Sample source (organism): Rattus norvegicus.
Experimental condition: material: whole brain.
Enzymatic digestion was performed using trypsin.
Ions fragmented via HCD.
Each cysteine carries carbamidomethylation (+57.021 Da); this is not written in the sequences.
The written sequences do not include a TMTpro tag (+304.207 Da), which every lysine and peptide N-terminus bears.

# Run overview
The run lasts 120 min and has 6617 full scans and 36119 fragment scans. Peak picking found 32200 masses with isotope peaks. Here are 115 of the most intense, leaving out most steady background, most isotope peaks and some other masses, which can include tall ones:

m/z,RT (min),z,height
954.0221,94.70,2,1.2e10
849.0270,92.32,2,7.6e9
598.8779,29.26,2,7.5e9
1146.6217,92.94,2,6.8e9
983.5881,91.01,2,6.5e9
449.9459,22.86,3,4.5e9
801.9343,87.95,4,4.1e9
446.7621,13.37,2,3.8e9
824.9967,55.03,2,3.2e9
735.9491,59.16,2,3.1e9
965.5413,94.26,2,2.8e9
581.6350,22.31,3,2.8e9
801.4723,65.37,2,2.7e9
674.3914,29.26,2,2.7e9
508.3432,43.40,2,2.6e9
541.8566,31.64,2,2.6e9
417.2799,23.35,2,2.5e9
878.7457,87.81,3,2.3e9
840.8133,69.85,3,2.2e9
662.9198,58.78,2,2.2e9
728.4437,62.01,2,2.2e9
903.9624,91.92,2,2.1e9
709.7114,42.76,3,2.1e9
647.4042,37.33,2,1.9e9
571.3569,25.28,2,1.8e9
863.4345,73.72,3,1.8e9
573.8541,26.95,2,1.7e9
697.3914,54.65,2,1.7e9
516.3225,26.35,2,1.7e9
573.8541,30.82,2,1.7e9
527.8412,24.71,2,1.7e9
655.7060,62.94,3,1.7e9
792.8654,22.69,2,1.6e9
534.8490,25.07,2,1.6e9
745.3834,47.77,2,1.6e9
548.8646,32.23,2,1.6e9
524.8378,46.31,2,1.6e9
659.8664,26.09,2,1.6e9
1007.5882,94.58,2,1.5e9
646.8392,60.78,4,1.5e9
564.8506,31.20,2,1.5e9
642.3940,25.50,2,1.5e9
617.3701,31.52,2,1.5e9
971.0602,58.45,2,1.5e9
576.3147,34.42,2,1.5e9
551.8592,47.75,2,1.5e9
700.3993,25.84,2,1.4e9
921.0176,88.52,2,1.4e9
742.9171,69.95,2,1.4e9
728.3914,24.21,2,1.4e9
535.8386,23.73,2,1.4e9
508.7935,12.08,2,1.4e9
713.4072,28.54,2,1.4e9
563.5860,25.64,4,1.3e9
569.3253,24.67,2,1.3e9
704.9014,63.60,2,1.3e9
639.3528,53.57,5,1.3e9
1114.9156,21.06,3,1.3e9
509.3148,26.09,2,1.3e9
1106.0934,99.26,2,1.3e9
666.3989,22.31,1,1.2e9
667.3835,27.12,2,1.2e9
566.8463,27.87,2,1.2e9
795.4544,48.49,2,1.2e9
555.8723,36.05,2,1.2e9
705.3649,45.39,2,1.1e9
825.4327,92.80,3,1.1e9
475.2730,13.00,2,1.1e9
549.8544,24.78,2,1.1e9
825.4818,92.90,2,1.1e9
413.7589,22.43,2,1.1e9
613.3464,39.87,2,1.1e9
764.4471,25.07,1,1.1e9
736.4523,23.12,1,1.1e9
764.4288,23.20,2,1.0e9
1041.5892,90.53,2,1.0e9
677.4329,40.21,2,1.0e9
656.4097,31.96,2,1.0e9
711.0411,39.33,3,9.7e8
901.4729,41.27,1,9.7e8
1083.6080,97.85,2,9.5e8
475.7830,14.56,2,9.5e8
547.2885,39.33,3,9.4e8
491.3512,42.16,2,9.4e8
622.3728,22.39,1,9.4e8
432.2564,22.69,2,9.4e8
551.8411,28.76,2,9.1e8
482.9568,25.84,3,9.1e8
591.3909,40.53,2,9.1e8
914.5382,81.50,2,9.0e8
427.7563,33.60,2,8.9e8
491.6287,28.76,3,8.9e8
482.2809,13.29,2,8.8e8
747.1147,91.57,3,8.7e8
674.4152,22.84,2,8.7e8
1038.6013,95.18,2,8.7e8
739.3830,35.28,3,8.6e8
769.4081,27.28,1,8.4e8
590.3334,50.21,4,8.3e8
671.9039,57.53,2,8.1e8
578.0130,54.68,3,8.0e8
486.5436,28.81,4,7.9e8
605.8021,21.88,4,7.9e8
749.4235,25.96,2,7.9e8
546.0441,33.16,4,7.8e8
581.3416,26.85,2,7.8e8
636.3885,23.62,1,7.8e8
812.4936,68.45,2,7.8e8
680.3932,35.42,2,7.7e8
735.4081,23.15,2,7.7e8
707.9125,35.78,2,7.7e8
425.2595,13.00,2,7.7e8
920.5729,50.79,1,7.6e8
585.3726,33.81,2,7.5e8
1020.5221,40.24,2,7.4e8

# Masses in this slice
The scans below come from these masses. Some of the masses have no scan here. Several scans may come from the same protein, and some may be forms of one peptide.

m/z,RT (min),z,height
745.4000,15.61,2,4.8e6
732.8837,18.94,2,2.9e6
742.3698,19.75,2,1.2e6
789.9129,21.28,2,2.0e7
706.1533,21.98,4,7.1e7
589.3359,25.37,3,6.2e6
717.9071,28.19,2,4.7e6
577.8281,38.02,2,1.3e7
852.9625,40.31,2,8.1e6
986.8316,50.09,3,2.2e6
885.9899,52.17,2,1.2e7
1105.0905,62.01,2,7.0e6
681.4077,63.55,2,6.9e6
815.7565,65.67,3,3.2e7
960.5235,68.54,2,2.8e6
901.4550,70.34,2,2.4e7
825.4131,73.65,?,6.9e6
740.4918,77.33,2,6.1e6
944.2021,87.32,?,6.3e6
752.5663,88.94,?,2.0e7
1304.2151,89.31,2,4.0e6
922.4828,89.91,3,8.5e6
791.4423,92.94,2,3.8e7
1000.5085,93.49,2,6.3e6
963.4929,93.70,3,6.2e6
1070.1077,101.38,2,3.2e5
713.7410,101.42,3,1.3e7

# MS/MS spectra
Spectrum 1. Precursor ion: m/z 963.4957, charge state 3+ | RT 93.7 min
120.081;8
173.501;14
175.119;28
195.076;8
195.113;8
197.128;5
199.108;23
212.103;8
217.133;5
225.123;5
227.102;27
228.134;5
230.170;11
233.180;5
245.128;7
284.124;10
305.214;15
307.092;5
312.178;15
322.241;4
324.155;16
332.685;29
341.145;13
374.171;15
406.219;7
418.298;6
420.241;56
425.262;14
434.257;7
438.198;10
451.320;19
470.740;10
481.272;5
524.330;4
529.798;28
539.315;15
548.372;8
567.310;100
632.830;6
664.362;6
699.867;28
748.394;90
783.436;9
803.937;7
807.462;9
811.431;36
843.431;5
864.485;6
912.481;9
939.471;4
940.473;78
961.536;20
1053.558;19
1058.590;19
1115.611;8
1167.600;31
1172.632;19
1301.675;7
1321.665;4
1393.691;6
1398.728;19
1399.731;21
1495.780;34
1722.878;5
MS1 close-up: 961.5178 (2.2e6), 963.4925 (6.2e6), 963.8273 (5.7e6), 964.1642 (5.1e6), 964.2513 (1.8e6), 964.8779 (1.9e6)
Shortlist:
- DFPFELNPEPPEGGPPGPWVLHR (99%)
Fragment matches: 567.310 -> b2 | 748.394 -> y14++ | 940.473 -> b5 | 420.241 -> b1 | 811.431 -> b4 | 1495.780 -> y14 | 1167.600 -> b7 | 699.867 -> y13++ | 529.798 -> y9++ | 175.119 -> y1 | 227.102 -> PE internal | 199.108 -> PE-CO internal | 1399.731 -> y13 isotope | 961.536 -> y8 | 1053.558 -> b6 | 1398.728 -> y13 | 1172.632 -> y11 | 1058.590 -> y9 | 324.155 -> PEP internal | 305.214 -> tag ion | 539.315 -> a2 | 312.178 -> y2 | 374.171 -> PFE internal | 425.262 -> y3 | 341.145 -> NPE internal | 284.124 -> PEG internal | 438.198 -> NPEP internal | 783.436 -> a4 | 912.481 -> a5 | 807.462 -> y6 | 120.081 -> imm. F | 212.103 -> NP internal | 1115.611 -> y10 | 195.113 -> PP internal | 1301.675 -> y12 | 245.128 -> FP internal | 864.485 -> y7 | 1393.691 -> b9 | 664.362 -> b3 | 228.134 -> LN internal | 481.272 -> y8++ | 217.133 -> FP-CO internal | 524.330 -> y4

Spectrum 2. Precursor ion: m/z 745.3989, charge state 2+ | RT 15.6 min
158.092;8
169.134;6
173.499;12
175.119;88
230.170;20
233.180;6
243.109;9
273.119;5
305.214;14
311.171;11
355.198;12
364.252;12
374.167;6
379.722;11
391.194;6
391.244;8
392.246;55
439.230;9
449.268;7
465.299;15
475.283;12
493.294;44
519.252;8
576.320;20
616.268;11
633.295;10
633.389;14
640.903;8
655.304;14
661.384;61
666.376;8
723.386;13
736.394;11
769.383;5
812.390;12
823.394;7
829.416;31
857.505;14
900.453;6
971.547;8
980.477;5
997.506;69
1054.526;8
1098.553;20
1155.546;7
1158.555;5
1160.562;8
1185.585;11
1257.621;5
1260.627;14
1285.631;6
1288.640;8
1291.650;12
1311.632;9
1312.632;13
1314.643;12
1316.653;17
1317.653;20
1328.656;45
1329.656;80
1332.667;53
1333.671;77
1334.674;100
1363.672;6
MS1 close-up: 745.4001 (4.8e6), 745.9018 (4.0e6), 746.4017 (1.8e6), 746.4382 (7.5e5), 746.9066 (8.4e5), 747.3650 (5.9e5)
Shortlist:
- STPAPVNQTDR (99%)
Fragment matches: 175.119 -> y1 | 997.506 -> y9 | 661.384 -> b4 | 392.246 -> b1 | 493.294 -> b2 | 829.416 -> y7 | 1098.553 -> y10 | 465.299 -> a2 | 655.304 -> PVNQTD internal | 857.505 -> b6 | 305.214 -> tag ion | 633.389 -> a4 | 812.390 -> y7-NH3 | 475.283 -> b2-H2O | 364.252 -> a1 | 311.171 -> PVN internal | 616.268 -> y5-NH3 | 736.394 -> p-H2O++ | 633.295 -> y5 | 243.109 -> NQ internal | 439.230 -> PVNQ internal | 158.092 -> y1-NH3 | 519.252 -> y4 | 971.547 -> b7 | 391.194 -> y3 | 900.453 -> y8 | 374.167 -> y3-NH3 | 273.119 -> y2-NH3 | 980.477 -> y9-NH3

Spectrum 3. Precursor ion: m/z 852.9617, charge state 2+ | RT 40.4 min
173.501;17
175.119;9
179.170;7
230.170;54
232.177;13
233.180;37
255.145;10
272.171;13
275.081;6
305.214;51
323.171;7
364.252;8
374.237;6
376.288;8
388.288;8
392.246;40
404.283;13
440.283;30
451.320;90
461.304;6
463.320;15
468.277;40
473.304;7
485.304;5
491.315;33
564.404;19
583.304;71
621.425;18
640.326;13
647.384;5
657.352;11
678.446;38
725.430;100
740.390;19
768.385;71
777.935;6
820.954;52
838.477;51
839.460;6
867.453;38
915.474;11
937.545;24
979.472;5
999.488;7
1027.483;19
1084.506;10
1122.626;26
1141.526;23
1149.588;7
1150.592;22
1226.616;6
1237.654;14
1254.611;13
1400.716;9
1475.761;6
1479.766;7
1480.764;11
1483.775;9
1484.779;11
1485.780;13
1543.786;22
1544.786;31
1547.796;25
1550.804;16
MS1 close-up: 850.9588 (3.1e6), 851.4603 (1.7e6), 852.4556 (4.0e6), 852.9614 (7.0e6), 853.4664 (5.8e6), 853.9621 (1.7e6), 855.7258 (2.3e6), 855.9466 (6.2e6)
Shortlist:
- YDGQVCGGLK (99%)
Fragment matches: 451.320 -> y1 | 583.304 -> b2 | 768.385 -> b4 | 838.477 -> y5 | 305.214 -> tag ion | 468.277 -> b1 | 867.453 -> b5 | 678.446 -> y4 | 440.283 -> a1 | 1122.626 -> y8 | 937.545 -> y6 | 1141.526 -> b8 | 564.404 -> y2 | 1027.483 -> b6 | 740.390 -> a4 | 621.425 -> y3 | 1237.654 -> y9 | 1254.611 -> b9 | 640.326 -> b3 | 1084.506 -> b7 | 999.488 -> a6 | 839.460 -> a5 | 1226.616 -> a9 | 275.081 -> CGG internal

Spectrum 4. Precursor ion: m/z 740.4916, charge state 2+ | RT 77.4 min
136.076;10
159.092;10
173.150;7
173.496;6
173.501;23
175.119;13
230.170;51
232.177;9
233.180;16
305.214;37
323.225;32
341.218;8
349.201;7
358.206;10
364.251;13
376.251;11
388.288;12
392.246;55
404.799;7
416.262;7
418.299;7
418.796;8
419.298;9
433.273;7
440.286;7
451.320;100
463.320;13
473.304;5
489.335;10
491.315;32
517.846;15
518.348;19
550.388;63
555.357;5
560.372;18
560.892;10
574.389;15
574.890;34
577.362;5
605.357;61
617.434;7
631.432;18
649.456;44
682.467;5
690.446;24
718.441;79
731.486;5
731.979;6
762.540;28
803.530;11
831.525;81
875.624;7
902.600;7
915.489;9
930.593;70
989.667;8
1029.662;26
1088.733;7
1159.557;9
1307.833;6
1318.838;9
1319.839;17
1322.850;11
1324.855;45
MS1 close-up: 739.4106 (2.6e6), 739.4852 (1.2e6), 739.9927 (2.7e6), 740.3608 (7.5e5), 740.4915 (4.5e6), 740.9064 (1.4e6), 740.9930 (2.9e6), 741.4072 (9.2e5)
Shortlist:
- SVNLLVVK (99%)
Fragment matches: 451.320 -> y1 | 831.525 -> b5 | 718.441 -> b4 | 930.593 -> b6 | 550.388 -> y2 | 605.357 -> b3 | 392.246 -> b1 | 649.456 -> y3 | 305.214 -> tag ion | 491.315 -> b2 | 762.540 -> y4 | 1029.662 -> b7 | 690.446 -> a4 | 364.251 -> a1 | 463.320 -> a2 | 803.530 -> a5 | 341.218 -> NLL internal | 989.667 -> y6 | 1088.733 -> y7 | 902.600 -> a6 | 440.286 -> VNLL internal | 875.624 -> y5 | 731.979 -> p-NH3++ | 473.304 -> b2-H2O | 577.362 -> a3 | 731.486 -> p-H2O++

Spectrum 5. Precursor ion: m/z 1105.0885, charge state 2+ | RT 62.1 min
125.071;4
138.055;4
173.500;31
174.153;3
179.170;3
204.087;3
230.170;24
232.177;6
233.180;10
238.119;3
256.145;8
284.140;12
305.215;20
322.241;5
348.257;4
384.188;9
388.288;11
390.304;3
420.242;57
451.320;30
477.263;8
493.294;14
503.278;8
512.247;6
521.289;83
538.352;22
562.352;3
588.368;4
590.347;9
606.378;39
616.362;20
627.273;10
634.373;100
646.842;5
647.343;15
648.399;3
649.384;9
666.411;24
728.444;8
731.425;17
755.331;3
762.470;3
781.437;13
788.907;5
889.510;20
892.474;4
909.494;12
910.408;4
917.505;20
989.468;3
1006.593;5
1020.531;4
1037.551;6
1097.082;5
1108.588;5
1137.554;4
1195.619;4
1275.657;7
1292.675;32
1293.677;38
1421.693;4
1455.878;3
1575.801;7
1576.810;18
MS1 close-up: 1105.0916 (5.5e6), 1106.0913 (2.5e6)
Shortlist:
- DTLPWPSAQQDQSK (99%)
Fragment matches: 634.373 -> b3 | 521.289 -> b2 | 420.242 -> b1 | 606.378 -> a3 | 1293.677 -> y9 isotope | 1292.675 -> y9 | 451.320 -> y1 | 666.411 -> y3 | 538.352 -> y2 | 616.362 -> b3-H2O | 889.510 -> a5 | 305.215 -> tag ion | 917.505 -> b5 | 731.425 -> b4 | 493.294 -> a2 | 781.437 -> y4 | 284.140 -> PW internal | 909.494 -> y5 | 627.273 -> PSAQQD internal | 649.384 -> y3-NH3 | 384.188 -> PSAQ internal | 256.145 -> PW-CO internal | 503.278 -> b2-H2O | 1575.801 -> y11 | 1275.657 -> y9-NH3 | 512.247 -> PSAQQ internal | 1037.551 -> y6 | 646.842 -> y9++ | 1108.588 -> y7 | 1195.619 -> y8 | 1020.531 -> y6-NH3 | 892.474 -> y5-NH3 | 648.399 -> y3-H2O

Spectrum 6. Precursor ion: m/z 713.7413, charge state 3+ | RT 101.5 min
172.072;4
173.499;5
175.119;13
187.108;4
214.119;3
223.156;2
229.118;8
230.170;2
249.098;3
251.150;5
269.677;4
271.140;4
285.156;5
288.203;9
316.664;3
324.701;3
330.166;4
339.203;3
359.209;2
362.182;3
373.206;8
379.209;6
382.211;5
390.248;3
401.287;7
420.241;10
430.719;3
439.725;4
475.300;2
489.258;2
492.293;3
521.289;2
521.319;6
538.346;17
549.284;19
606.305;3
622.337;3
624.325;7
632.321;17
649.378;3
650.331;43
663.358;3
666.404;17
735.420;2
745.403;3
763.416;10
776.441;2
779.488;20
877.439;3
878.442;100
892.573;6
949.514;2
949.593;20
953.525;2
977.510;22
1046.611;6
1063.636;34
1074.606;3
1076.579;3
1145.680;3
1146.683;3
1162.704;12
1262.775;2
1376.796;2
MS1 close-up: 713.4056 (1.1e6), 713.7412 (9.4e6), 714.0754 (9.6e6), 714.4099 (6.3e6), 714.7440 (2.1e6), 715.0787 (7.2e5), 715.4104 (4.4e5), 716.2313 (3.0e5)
Shortlist:
- DETLDVVNGLLQHILR (99%)
Fragment matches: 878.442 -> b5 | 650.331 -> b3 | 1063.636 -> y9 | 977.510 -> b6 | 949.593 -> y8 | 779.488 -> y6 | 549.284 -> b2 | 666.404 -> y5 | 538.346 -> y4 | 632.321 -> b3-H2O | 175.119 -> y1 | 1162.704 -> y10 | 763.416 -> b4 | 420.241 -> b1 | 288.203 -> y2 | 229.118 -> LD internal | 401.287 -> y3 | 379.209 -> LQH internal | 1046.611 -> y9-NH3 | 892.573 -> y7 | 521.319 -> y4-NH3 | 251.150 -> HI internal | 285.156 -> NGL internal | 330.166 -> TLD internal | 271.140 -> VNG internal | 269.677 -> y4++ | 172.072 -> NG internal | 1146.683 -> y10-NH3 isotope | 1076.579 -> b7 | 214.119 -> VN internal | 622.337 -> a3 | 390.248 -> y6++ | 1145.680 -> y10-NH3 | 745.403 -> b4-H2O | 492.293 -> LLQH internal | 649.378 -> y5-NH3 | 223.156 -> HI-CO internal | 521.289 -> a2 | 735.420 -> a4 | 1376.796 -> y12 | 949.514 -> a6 | 475.300 -> y8++

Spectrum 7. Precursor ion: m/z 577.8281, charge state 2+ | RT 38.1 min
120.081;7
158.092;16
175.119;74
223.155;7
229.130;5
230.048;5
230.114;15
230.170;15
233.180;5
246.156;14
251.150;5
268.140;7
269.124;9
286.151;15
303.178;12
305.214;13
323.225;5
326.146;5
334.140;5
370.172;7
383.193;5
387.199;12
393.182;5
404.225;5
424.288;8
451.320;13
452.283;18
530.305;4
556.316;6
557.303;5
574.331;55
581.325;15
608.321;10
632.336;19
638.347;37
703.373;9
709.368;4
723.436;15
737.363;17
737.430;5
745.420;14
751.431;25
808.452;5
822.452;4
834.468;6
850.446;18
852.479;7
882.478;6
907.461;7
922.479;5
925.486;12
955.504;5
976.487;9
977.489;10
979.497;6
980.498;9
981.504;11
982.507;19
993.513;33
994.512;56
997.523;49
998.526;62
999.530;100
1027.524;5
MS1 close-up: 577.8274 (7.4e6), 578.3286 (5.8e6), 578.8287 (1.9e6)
Shortlist:
- FEGLTQR (99%)
Fragment matches: 175.119 -> y1 | 574.331 -> y5 | 638.347 -> b3 | 751.431 -> b4 | 452.283 -> b1 | 158.092 -> y1-NH3 | 723.436 -> a4 | 286.151 -> y2-NH3 | 581.325 -> b2 | 305.214 -> tag ion | 303.178 -> y2 | 387.199 -> y3-NH3 | 703.373 -> y6 | 424.288 -> a1 | 852.479 -> b5 | 120.081 -> imm. F | 834.468 -> b5-H2O | 556.316 -> y5-H2O | 404.225 -> y3 | 557.303 -> y5-NH3

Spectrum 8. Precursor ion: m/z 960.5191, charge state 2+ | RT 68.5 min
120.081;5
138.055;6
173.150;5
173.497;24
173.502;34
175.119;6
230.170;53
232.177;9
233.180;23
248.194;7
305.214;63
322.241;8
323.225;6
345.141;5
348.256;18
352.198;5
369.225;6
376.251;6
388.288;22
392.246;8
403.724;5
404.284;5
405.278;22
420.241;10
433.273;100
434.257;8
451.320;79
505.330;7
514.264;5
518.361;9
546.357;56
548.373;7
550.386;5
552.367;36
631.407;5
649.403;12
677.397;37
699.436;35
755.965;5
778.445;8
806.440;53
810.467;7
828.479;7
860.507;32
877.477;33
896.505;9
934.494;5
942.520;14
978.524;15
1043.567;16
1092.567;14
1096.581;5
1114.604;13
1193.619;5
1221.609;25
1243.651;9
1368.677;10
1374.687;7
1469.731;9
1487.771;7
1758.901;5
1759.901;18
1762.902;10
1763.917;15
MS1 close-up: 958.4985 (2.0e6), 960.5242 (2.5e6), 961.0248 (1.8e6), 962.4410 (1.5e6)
Shortlist:
- QLMEATNEFTK (99%)
Fragment matches: 433.273 -> b1 | 451.320 -> y1 | 305.214 -> tag ion | 546.357 -> b2 | 806.440 -> b4 | 677.397 -> b3 | 552.367 -> y2 | 699.436 -> y3 | 877.477 -> b5 | 1221.609 -> b8 | 405.278 -> a1 | 1043.567 -> y6 | 978.524 -> b6 | 1092.567 -> b7 | 942.520 -> y5 | 1114.604 -> y7 | 649.403 -> a3 | 1368.677 -> b9 | 1469.731 -> b10 | 518.361 -> a2 | 1243.651 -> y8 | 778.445 -> a4 | 810.467 -> y4-H2O | 828.479 -> y4 | 1487.771 -> y10 | 1374.687 -> y9 | 120.081 -> imm. F | 345.141 -> TNE internal | 1193.619 -> a8

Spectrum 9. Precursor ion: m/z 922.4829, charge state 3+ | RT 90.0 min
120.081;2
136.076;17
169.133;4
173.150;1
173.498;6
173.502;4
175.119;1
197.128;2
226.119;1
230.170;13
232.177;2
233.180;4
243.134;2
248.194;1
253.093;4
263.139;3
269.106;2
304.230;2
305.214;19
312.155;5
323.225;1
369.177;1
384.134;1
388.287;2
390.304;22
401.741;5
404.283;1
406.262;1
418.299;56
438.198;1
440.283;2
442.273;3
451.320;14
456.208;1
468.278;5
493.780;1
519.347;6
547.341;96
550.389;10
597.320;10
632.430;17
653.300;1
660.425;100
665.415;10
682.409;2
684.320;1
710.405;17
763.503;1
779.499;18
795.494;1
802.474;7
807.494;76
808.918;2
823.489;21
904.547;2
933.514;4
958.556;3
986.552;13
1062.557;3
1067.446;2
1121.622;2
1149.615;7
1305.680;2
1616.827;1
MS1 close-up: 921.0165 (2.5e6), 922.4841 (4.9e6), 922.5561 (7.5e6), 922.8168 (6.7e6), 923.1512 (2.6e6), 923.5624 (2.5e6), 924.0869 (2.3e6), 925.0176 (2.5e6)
Shortlist:
- YELLYYPVDGSVEMHDVK (99%)
Fragment matches: 823.489 -> b4 | 305.214 -> tag ion | 710.405 -> b3 | 136.076 -> imm. Y | 451.320 -> y1 | 986.552 -> b5 | 550.389 -> y2 | 597.320 -> b2 | 665.415 -> y3 | 1149.615 -> b6 | 802.474 -> y4 | 401.741 -> y4++ | 312.155 -> PVD internal | 468.278 -> b1 | 933.514 -> y5 | 958.556 -> a5 | 1062.557 -> y6 | 440.283 -> a1 | 808.918 -> y12++ | 682.409 -> a3 | 1305.680 -> y9 | 1121.622 -> a6 | 384.134 -> MHD internal | 369.177 -> PVDG internal | 456.208 -> PVDGS internal | 1616.827 -> y12 | 795.494 -> a4

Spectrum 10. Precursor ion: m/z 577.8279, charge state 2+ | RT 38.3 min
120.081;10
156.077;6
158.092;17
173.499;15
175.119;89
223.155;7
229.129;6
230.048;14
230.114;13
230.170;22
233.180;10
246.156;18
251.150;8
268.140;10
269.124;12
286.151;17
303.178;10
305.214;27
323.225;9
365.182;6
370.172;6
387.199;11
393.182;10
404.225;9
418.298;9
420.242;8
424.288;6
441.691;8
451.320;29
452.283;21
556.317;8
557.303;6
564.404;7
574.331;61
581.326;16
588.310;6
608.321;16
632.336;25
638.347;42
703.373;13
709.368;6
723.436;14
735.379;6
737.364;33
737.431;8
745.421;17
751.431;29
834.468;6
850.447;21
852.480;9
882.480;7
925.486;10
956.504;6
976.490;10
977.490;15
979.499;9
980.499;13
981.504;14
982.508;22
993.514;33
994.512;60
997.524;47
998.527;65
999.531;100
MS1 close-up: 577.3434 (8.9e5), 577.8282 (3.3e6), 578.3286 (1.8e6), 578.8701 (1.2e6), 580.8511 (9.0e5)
The same precursor as scan 7 and at about the same time. Shared peaks include scan 7's b3, b4, b5, y1, y2, y3, y5 and y6.
Shortlist:
- FEGLTQR (99%)
Fragment matches: 175.119 -> y1 | 574.331 -> y5 | 638.347 -> b3 | 751.431 -> b4 | 305.214 -> tag ion | 452.283 -> b1 | 158.092 -> y1-NH3 | 286.151 -> y2-NH3 | 581.326 -> b2 | 723.436 -> a4 | 703.373 -> y6 | 387.199 -> y3-NH3 | 303.178 -> y2 | 120.081 -> imm. F | 852.480 -> b5 | 404.225 -> y3 | 556.317 -> y5-H2O | 424.288 -> a1 | 834.468 -> b5-H2O | 557.303 -> y5-NH3

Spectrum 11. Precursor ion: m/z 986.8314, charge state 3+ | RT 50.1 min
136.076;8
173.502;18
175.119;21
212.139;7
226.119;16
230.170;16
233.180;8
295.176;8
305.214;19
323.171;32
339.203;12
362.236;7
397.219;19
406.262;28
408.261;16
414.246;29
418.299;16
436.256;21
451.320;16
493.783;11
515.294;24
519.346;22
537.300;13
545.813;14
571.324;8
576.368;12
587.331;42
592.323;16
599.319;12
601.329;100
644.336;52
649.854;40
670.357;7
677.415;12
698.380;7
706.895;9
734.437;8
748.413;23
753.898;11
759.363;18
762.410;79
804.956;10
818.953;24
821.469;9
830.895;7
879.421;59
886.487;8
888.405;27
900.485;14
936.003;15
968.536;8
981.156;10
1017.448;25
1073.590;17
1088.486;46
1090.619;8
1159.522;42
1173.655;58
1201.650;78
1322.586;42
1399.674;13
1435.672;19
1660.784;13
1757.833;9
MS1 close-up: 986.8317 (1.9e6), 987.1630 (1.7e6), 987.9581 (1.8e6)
Shortlist:
- IRGPEESQPPQLYAAEEDETPAAR (99%)
Fragment matches: 601.329 -> b8++ | 762.410 -> b11++ | 1201.650 -> b8 | 879.421 -> y16++ | 1173.655 -> a8 | 644.336 -> y6 | 1088.486 -> y10 | 1322.586 -> y12 | 1159.522 -> y11 | 649.854 -> b9++ | 323.171 -> QPP internal | 414.246 -> y4 | 888.405 -> y8 | 1017.448 -> y9 | 515.294 -> y5 | 818.953 -> b12++ | 175.119 -> y1 | 436.256 -> PPQL internal | 397.219 -> y4-NH3 | 305.214 -> tag ion | 1435.672 -> y13 | 759.363 -> y7 | 1073.590 -> b7 | 226.119 -> QP internal | 418.299 -> b1 | 592.323 -> b8-H2O++ | 936.003 -> b14++ | 900.485 -> b13++ | 1660.784 -> y15 | 537.300 -> b7++ | 599.319 -> PPQLY internal | 339.203 -> PQL internal | 753.898 -> b11-NH3++ | 493.783 -> b6++ | 981.156 -> p-NH3+++ | 1757.833 -> y16 | 136.076 -> imm. Y | 670.357 -> PPQLYA internal | 830.895 -> y15++ | 698.380 -> b10++

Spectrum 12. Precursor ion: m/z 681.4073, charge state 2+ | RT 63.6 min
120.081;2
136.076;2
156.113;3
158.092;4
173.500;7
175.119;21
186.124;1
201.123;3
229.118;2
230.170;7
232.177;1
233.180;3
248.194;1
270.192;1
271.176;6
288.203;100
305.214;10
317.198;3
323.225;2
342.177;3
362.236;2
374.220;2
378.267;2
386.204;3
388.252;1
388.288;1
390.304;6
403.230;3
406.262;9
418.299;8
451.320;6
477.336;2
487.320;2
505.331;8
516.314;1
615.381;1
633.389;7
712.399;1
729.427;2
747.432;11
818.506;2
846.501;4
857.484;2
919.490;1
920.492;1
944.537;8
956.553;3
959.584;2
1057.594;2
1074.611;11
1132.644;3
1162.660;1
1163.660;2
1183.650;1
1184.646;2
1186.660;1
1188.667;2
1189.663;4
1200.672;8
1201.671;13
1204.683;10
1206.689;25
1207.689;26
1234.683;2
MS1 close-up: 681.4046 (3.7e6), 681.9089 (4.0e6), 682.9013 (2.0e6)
Shortlist:
- TVQNVLDLR (99%)
Fragment matches: 288.203 -> y2 | 175.119 -> y1 | 747.432 -> b4 | 1074.611 -> b7 | 305.214 -> tag ion | 406.262 -> b1 | 505.331 -> b2 | 633.389 -> b3 | 271.176 -> y2-NH3 | 158.092 -> y1-NH3 | 846.501 -> b5 | 403.230 -> y3 | 956.553 -> y8 | 201.123 -> LD-CO internal | 342.177 -> VQN internal | 386.204 -> y3-NH3 | 1057.594 -> b7-NH3 | 959.584 -> b6 | 857.484 -> y7 | 818.506 -> a5 | 378.267 -> a1 | 487.320 -> b2-H2O | 729.427 -> y6 | 229.118 -> LD internal | 477.336 -> a2 | 712.399 -> y6-NH3 | 270.192 -> y2-H2O | 615.381 -> y5 | 516.314 -> y4

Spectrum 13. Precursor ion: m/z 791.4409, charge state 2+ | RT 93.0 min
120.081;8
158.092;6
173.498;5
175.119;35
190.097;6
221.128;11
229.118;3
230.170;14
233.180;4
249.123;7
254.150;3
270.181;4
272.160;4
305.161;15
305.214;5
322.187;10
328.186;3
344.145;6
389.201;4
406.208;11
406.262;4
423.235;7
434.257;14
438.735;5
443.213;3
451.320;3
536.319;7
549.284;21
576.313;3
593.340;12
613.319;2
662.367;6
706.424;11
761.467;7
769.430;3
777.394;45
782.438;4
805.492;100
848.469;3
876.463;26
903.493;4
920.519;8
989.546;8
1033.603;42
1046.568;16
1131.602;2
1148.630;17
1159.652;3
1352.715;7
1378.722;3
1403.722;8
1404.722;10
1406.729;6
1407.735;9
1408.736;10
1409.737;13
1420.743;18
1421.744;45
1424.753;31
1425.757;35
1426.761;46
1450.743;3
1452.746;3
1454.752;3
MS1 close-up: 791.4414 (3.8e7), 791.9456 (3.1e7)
Shortlist:
- EDLDVLGLTFR (50%)
- EDIDVIGLTFR (50%)
Fragment matches for the leading candidate: 805.492 -> y7 | 777.394 -> b4 | 1033.603 -> y9 | 175.119 -> y1 | 876.463 -> b5 | 549.284 -> b2 | 1148.630 -> y10 | 1046.568 -> b7 | 305.161 -> y2-NH3 | 434.257 -> b1 | 593.340 -> y5 | 406.208 -> y3-NH3 | 221.128 -> TF-CO internal | 706.424 -> y6 | 322.187 -> y2 | 120.081 -> imm. F | 989.546 -> b6 | 920.519 -> y8 | 249.123 -> TF internal | 536.319 -> y4 | 423.235 -> y3 | 344.145 -> DLD internal | 662.367 -> b3 | 158.092 -> y1-NH3 | 305.214 -> tag ion | 272.160 -> GLT internal | 270.181 -> VLG internal | 782.438 -> p-H2O++ | 903.493 -> y8-NH3 | 406.262 -> a1 | 576.313 -> y5-NH3 | 254.150 -> GLT-H2O internal | 328.186 -> LDV internal | 443.213 -> DLDV internal | 229.118 -> DL internal | 1159.652 -> b8 | 848.469 -> a5 | 1131.602 -> y10-NH3

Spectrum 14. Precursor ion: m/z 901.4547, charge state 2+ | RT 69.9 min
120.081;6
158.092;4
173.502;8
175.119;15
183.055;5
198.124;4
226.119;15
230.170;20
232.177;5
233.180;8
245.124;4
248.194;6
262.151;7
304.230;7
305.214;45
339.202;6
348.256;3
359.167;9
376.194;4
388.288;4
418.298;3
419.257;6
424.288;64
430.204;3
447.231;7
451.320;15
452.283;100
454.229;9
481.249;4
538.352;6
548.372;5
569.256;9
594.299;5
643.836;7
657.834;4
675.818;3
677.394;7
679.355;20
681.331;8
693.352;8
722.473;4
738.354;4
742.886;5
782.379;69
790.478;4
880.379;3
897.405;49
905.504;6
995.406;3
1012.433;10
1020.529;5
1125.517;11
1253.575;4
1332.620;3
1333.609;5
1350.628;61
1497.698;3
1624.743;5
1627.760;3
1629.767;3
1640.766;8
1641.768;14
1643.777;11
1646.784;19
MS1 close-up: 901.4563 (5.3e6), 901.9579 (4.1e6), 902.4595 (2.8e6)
Shortlist:
- FPQLDDTSFANSR (99%)
Fragment matches: 452.283 -> b1 | 782.379 -> y7 | 424.288 -> a1 | 1350.628 -> y12 | 897.405 -> y8 | 305.214 -> tag ion | 226.119 -> PQ internal | 175.119 -> y1 | 1125.517 -> y10 | 1012.433 -> y9 | 359.167 -> y3-NH3 | 454.229 -> PQLD internal | 569.256 -> PQLDD internal | 681.331 -> y6 | 262.151 -> y2 | 677.394 -> b3 | 447.231 -> y4 | 339.202 -> PQL internal | 120.081 -> imm. F | 905.504 -> b5 | 1333.609 -> y12-NH3 | 1020.529 -> b6 | 594.299 -> y5 | 158.092 -> y1-NH3 | 198.124 -> PQ-CO internal | 245.124 -> y2-NH3 | 1253.575 -> y11 | 376.194 -> y3 | 790.478 -> b4 | 880.379 -> y8-NH3 | 675.818 -> y12++ | 1332.620 -> y12-H2O | 430.204 -> y4-NH3 | 995.406 -> y9-NH3

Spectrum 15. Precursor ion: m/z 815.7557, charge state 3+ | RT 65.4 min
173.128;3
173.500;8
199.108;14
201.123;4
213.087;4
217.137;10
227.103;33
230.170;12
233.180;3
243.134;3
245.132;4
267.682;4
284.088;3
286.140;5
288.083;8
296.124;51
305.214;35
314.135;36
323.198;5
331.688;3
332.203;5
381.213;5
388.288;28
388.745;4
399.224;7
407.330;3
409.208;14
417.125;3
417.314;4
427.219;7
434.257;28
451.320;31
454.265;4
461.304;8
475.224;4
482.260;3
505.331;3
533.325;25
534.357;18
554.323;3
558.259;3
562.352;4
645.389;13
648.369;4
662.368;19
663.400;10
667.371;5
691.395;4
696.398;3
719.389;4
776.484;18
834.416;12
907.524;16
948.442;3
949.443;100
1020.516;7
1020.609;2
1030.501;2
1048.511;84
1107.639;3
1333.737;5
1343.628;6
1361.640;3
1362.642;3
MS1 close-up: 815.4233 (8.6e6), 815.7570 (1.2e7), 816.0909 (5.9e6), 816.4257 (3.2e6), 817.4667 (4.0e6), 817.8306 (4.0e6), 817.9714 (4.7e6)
Shortlist:
- EVEGDDVPESIM(ox)LEMK (65%)
- EVEGDDVPESIMLEM(ox)K (25%)
Fragment matches for the leading candidate: 949.443 -> b6 | 1048.511 -> b7 | 296.124 -> PES-H2O internal | 314.135 -> PES internal | 305.214 -> tag ion | 227.103 -> PE internal | 451.320 -> y1 | 434.257 -> b1 | 533.325 -> b2 | 662.368 -> b3 | 907.524 -> y5-CH4SO | 199.108 -> PE-CO internal | 834.416 -> b5 | 288.083 -> GDD internal | 1020.516 -> a7 | 427.219 -> PESI internal | 1343.628 -> b10-H2O | 1333.737 -> y9-CH4SO | 286.140 -> VEG internal | 719.389 -> b4 | 691.395 -> a4 | 201.123 -> SI internal | 948.442 -> y14-NH3++ | 1362.642 -> b10 isotope | 505.331 -> a2 | 417.125 -> EGDD internal | 173.128 -> SI-CO internal | 243.134 -> LE internal | 1107.639 -> y7-CH4SO | 1361.640 -> b10 | 1020.609 -> y6-CH4SO | 1030.501 -> b7-H2O

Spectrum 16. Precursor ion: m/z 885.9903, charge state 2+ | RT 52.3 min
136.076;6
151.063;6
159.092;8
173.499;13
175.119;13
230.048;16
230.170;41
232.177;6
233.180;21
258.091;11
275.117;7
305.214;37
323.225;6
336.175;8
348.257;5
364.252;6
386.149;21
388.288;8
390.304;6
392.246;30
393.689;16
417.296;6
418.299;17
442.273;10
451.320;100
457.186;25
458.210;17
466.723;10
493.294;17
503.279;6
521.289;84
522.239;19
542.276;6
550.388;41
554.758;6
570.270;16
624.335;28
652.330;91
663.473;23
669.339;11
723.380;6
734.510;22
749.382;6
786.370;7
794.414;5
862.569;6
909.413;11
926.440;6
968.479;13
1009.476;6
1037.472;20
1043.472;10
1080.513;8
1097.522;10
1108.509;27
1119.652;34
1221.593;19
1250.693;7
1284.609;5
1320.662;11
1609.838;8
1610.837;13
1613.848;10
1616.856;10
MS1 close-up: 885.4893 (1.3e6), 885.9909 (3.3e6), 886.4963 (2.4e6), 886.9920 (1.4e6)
Shortlist:
- SEMPCQALVK (99%)
Fragment matches: 451.320 -> y1 | 652.330 -> b3 | 521.289 -> b2 | 550.388 -> y2 | 305.214 -> tag ion | 1119.652 -> y7 | 392.246 -> b1 | 624.335 -> a3 | 1108.509 -> b7 | 457.186 -> PCQA internal | 663.473 -> y3 | 734.510 -> y4 | 386.149 -> PCQ internal | 1037.472 -> b6 | 1221.593 -> b8 | 493.294 -> a2 | 570.270 -> PCQAL internal | 909.413 -> b5 | 1320.662 -> b9 | 258.091 -> PC internal | 669.339 -> PCQALV internal | 1080.513 -> a7 | 1250.693 -> y8 | 364.252 -> a1 | 749.382 -> b4 | 1009.476 -> a6 | 503.279 -> b2-H2O | 862.569 -> y5

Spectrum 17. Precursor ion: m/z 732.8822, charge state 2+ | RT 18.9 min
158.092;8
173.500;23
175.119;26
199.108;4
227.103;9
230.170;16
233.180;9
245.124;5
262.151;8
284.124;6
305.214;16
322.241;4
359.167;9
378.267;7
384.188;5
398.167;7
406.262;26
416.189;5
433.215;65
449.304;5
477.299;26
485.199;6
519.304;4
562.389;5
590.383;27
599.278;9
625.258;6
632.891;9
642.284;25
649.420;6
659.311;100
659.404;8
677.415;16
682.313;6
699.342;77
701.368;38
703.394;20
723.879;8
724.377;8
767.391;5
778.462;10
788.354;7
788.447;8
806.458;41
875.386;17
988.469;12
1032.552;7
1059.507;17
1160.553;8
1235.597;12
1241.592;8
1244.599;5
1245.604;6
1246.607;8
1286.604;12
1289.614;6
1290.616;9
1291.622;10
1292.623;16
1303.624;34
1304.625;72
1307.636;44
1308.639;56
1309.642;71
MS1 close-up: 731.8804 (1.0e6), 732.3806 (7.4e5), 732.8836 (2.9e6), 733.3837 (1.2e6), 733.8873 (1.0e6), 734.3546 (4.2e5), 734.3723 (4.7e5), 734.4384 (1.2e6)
Shortlist:
- TALSEPEGNSR (99%)
Fragment matches: 659.311 -> y6 | 433.215 -> y4 | 806.458 -> b5 | 590.383 -> b3 | 406.262 -> b1 | 477.299 -> b2 | 175.119 -> y1 | 642.284 -> y6-NH3 | 875.386 -> y8 | 1059.507 -> y10 | 305.214 -> tag ion | 677.415 -> b4 | 988.469 -> y9 | 778.462 -> a5 | 359.167 -> y3-NH3 | 227.103 -> EP internal | 262.151 -> y2 | 659.404 -> b4-H2O | 158.092 -> y1-NH3 | 724.377 -> p-NH3++ | 723.879 -> p-H2O++ | 788.447 -> b5-H2O | 1032.552 -> b7 | 398.167 -> PEGN internal | 378.267 -> a1 | 788.354 -> y7 | 485.199 -> PEGNS internal | 284.124 -> PEG internal | 649.420 -> a4 | 245.124 -> y2-NH3 | 416.189 -> y4-NH3 | 449.304 -> a2 | 562.389 -> a3 | 199.108 -> EP-CO internal

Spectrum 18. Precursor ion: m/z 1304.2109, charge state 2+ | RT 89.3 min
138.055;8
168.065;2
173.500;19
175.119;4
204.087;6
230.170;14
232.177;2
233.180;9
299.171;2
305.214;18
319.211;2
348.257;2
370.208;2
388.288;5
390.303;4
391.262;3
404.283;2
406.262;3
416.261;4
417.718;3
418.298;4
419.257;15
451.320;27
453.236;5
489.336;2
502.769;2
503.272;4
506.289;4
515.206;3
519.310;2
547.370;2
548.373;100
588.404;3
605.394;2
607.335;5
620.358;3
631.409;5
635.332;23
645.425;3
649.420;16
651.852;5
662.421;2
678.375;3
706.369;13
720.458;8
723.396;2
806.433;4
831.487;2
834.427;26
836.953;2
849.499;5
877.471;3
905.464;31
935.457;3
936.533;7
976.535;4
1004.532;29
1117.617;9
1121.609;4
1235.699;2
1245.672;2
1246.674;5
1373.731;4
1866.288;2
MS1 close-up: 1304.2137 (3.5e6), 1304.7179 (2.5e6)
Shortlist:
- NSEAQAVIQGALNASEATPK (99%)
Fragment matches: 548.373 -> y2 | 905.464 -> b6 | 1004.532 -> b7 | 451.320 -> y1 | 834.427 -> b5 | 635.332 -> b3 | 305.214 -> tag ion | 649.420 -> y3 | 419.257 -> b1 | 706.369 -> b4 | 1117.617 -> b8 | 720.458 -> y4 | 936.533 -> y6 | 631.409 -> y3-H2O | 607.335 -> a3 | 849.499 -> y5 | 976.535 -> a7 | 1121.609 -> y8 | 506.289 -> b2 | 1373.731 -> b11 | 806.433 -> a5 | 678.375 -> a4 | 877.471 -> a6 | 391.262 -> a1 | 1245.672 -> b9 | 370.208 -> AQAV internal | 299.171 -> QAV internal | 831.487 -> y5-H2O

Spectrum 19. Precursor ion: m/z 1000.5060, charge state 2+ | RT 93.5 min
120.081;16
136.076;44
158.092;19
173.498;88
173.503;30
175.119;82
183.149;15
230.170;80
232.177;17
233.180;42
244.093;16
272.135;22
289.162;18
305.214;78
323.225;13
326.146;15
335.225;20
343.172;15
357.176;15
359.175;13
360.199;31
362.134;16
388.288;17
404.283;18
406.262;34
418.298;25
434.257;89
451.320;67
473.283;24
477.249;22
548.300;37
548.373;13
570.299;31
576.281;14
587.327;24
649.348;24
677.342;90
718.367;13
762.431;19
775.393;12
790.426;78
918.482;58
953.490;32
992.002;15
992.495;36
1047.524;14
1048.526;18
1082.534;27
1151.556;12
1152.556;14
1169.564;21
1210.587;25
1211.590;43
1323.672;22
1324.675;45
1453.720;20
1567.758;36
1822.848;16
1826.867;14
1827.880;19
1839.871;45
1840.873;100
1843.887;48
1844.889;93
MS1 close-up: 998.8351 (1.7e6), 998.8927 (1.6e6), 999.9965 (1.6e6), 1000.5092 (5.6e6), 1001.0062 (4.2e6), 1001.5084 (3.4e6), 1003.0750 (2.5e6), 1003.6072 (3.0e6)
Shortlist:
- ENELYESLMNIANR (99%)
Fragment matches: 677.342 -> b3 | 434.257 -> b1 | 175.119 -> y1 | 790.426 -> b4 | 305.214 -> tag ion | 918.482 -> y8 | 136.076 -> imm. Y | 548.300 -> b2 | 406.262 -> a1 | 953.490 -> b5 | 570.299 -> y5-NH3 | 360.199 -> y3 | 1082.534 -> b6 | 1210.587 -> y10 | 473.283 -> y4 | 587.327 -> y5 | 649.348 -> a3 | 1323.672 -> y11 | 272.135 -> y2-NH3 | 1169.564 -> b7 | 158.092 -> y1-NH3 | 762.431 -> a4 | 289.162 -> y2 | 1048.526 -> y9 isotope | 244.093 -> NE internal | 343.172 -> y3-NH3 | 992.002 -> p-NH3++ | 357.176 -> NEL internal | 1047.524 -> y9 | 1152.556 -> b7-H2O isotope | 718.367 -> y6 | 359.175 -> LMN internal | 1151.556 -> b7-H2O

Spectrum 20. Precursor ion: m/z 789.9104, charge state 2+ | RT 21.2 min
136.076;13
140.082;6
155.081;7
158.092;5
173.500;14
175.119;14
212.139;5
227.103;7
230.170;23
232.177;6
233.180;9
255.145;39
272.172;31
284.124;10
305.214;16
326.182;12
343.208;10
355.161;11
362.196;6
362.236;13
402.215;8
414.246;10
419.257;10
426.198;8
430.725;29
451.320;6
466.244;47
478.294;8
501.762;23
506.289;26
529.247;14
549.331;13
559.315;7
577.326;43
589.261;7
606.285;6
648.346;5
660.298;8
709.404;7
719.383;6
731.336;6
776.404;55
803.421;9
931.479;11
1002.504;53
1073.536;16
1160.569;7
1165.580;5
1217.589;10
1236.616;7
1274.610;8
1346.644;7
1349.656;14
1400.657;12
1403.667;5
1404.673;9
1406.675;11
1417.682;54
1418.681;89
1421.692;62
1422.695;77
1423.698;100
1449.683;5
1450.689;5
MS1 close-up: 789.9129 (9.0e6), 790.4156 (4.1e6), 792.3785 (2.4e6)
Shortlist:
- GGSAPEGAAYAAPR (99%)
Fragment matches: 776.404 -> y8 | 577.326 -> b4 | 255.145 -> y2-NH3 | 272.172 -> y2 | 506.289 -> b3 | 1073.536 -> y11 | 305.214 -> tag ion | 175.119 -> y1 | 362.236 -> b1 | 549.331 -> a4 | 136.076 -> imm. Y | 326.182 -> y3-NH3 | 931.479 -> b8 | 355.161 -> APEG internal | 414.246 -> y4 | 343.208 -> y3 | 284.124 -> PEG internal | 419.257 -> b2 | 1217.589 -> y13 | 803.421 -> b6 | 426.198 -> PEGAA internal | 478.294 -> a3 | 1160.569 -> y12 | 1236.616 -> b11 | 559.315 -> b4-H2O | 589.261 -> PEGAAY internal | 719.383 -> y7 | 158.092 -> y1-NH3 | 1165.580 -> b10 | 648.346 -> y6

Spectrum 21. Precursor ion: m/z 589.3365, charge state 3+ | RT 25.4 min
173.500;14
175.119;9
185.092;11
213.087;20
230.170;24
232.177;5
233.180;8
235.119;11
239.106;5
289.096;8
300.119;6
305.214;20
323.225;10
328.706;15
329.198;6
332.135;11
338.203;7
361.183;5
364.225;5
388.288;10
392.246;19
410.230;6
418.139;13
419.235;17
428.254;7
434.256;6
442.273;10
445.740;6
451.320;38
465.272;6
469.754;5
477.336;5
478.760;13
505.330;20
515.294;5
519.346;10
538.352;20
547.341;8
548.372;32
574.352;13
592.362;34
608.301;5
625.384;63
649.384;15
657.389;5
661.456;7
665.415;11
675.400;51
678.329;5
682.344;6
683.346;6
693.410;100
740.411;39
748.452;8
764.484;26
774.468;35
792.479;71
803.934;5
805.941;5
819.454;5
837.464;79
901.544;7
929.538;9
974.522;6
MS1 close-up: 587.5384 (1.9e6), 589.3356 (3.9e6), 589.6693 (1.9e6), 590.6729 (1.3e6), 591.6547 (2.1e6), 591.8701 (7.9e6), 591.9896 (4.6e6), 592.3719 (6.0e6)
Shortlist:
- SLSTVHPDSSK (99%)
Fragment matches: 693.410 -> b4 | 837.464 -> y5 | 792.479 -> b5 | 625.384 -> y3 | 675.400 -> b4-H2O | 740.411 -> y4 | 451.320 -> y1 | 774.468 -> b5-H2O | 592.362 -> b3 | 764.484 -> a5 | 213.087 -> PD internal | 305.214 -> tag ion | 538.352 -> y2 | 505.330 -> b2 | 392.246 -> b1 | 419.235 -> y5++ | 478.760 -> y6-H2O++ | 574.352 -> b3-H2O | 235.119 -> HP internal | 665.415 -> a4 | 185.092 -> PD-CO internal | 929.538 -> b6 | 901.544 -> a6 | 974.522 -> y6 | 300.119 -> PDS internal | 410.230 -> y5-H2O++ | 465.272 -> b6++ | 477.336 -> a2 | 819.454 -> y5-H2O

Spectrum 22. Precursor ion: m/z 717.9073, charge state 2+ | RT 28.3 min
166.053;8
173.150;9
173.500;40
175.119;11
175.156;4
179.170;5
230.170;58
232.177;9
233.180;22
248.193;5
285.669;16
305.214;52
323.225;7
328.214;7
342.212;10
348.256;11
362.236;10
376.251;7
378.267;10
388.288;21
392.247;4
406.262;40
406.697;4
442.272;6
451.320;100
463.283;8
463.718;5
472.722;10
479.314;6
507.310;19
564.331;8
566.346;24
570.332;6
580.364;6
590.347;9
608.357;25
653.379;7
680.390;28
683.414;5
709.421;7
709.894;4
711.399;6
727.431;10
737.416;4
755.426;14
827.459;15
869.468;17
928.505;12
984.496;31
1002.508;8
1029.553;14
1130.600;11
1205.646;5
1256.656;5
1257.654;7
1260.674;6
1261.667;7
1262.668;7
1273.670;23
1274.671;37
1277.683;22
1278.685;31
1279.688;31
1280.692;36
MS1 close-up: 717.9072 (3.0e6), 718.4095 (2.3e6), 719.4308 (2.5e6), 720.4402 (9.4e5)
Shortlist:
- TTTFNDK (99%)
Fragment matches: 451.320 -> y1 | 305.214 -> tag ion | 406.262 -> b1 | 984.496 -> b6 | 680.390 -> y3 | 608.357 -> b3 | 566.346 -> y2 | 507.310 -> b2 | 869.468 -> b5 | 827.459 -> y4 | 755.426 -> b4 | 1029.553 -> y6 | 928.505 -> y5 | 378.267 -> a1 | 727.431 -> a4 | 590.347 -> b3-H2O | 580.364 -> a3 | 479.314 -> a2 | 737.416 -> b4-H2O

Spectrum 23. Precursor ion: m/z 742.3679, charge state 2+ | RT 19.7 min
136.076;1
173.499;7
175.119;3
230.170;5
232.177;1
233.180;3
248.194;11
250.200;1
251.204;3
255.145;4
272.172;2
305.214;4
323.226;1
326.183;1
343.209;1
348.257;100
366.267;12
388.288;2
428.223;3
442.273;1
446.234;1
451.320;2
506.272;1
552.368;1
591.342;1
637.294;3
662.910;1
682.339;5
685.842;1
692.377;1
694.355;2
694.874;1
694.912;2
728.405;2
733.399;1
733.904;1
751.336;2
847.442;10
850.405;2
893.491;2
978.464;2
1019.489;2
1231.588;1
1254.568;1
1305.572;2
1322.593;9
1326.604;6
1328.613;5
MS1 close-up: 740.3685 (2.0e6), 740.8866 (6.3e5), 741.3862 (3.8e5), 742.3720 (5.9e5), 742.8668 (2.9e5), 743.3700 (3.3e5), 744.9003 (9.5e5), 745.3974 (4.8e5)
Shortlist:
- CGDNVQYAPR (99%)
Fragment matches: 847.442 -> y7 | 255.145 -> y2-NH3 | 305.214 -> tag ion | 175.119 -> y1 | 637.294 -> b3 | 272.172 -> y2 | 978.464 -> b6 | 850.405 -> b5 | 751.336 -> b4 | 1019.489 -> y9 | 506.272 -> y4 | 343.209 -> y3 | 326.183 -> y3-NH3 | 136.076 -> imm. Y | 733.399 -> y6

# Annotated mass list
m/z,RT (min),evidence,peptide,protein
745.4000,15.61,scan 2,STPAPVNQTDR,Nav1
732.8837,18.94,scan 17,TALSEPEGNSR,Ttc3
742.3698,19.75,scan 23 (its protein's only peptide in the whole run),CGDNVQYAPR,Ephb2 (rests on one peptide)
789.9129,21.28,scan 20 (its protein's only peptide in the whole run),GGSAPEGAAYAAPR,Ctnnd2 (rests on one peptide)
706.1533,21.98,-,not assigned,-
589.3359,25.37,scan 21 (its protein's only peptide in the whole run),SLSTVHPDSSK,Sfxn4 (rests on one peptide)
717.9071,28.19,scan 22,TTTFNDK,Ttc3
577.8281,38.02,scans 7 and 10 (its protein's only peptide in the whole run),FEGLTQR,Stk38l (rests on one peptide)
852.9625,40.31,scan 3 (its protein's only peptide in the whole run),YDGQVCGGLK,Itgb2 (rests on one peptide)
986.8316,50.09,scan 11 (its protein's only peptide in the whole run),IRGPEESQPPQLYAAEEDETPAAR,Exosc6 (rests on one peptide)
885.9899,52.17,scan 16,SEMPCQALVK,Ckap5
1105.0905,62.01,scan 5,DTLPWPSAQQDQSK,Nav1
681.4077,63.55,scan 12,TVQNVLDLR,Nav1
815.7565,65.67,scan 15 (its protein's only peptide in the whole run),EVEGDDVPESIM(ox)LEMK (site uncertain),Hnrnpul2 (rests on one peptide)
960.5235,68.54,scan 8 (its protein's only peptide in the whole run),QLMEATNEFTK,Ccdc90b (rests on one peptide)
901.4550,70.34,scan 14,FPQLDDTSFANSR,Fasn
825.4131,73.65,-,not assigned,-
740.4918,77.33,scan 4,SVNLLVVK,Ckap5
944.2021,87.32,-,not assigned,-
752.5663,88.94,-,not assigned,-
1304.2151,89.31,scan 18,NSEAQAVIQGALNASEATPK,Nav1
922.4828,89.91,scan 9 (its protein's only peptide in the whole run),YELLYYPVDGSVEMHDVK,Nme7 (rests on one peptide)
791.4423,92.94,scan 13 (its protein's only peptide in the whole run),EDLDVLGLTFR (I or L uncertain),Sag (or a close relative) (rests on one peptide)
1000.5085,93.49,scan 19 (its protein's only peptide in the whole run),ENELYESLMNIANR,Dstyk (rests on one peptide)
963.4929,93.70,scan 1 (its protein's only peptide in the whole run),DFPFELNPEPPEGGPPGPWVLHR,Scyl1 (rests on one peptide)
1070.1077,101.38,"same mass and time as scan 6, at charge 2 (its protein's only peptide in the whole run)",DETLDVVNGLLQHILR,Nt5c3b (rests on one peptide)
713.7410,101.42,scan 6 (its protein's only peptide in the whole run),DETLDVVNGLLQHILR,Nt5c3b (rests on one peptide)

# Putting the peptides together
- Scans 2, 5, 12 and 18: 4 peptides of Neuron navigator 1 (Nav1, D4A5I4). These scans cover residues 541-549, 1005-1015, 1428-1447 and 2072-2085 of its 2152 residues.
- Scans 4 and 16: 2 peptides of Cytoskeleton-associated protein 5 (Ckap5, A0A8I6ALB1). These scans cover residues 633-642 and 1675-1682 of its 2040 residues.
- Scans 17 and 22: 2 peptides of E3 ubiquitin-protein ligase TTC3 (Ttc3, D3ZSP7). These scans cover residues 717-723 and 1431-1441 of its 2000 residues.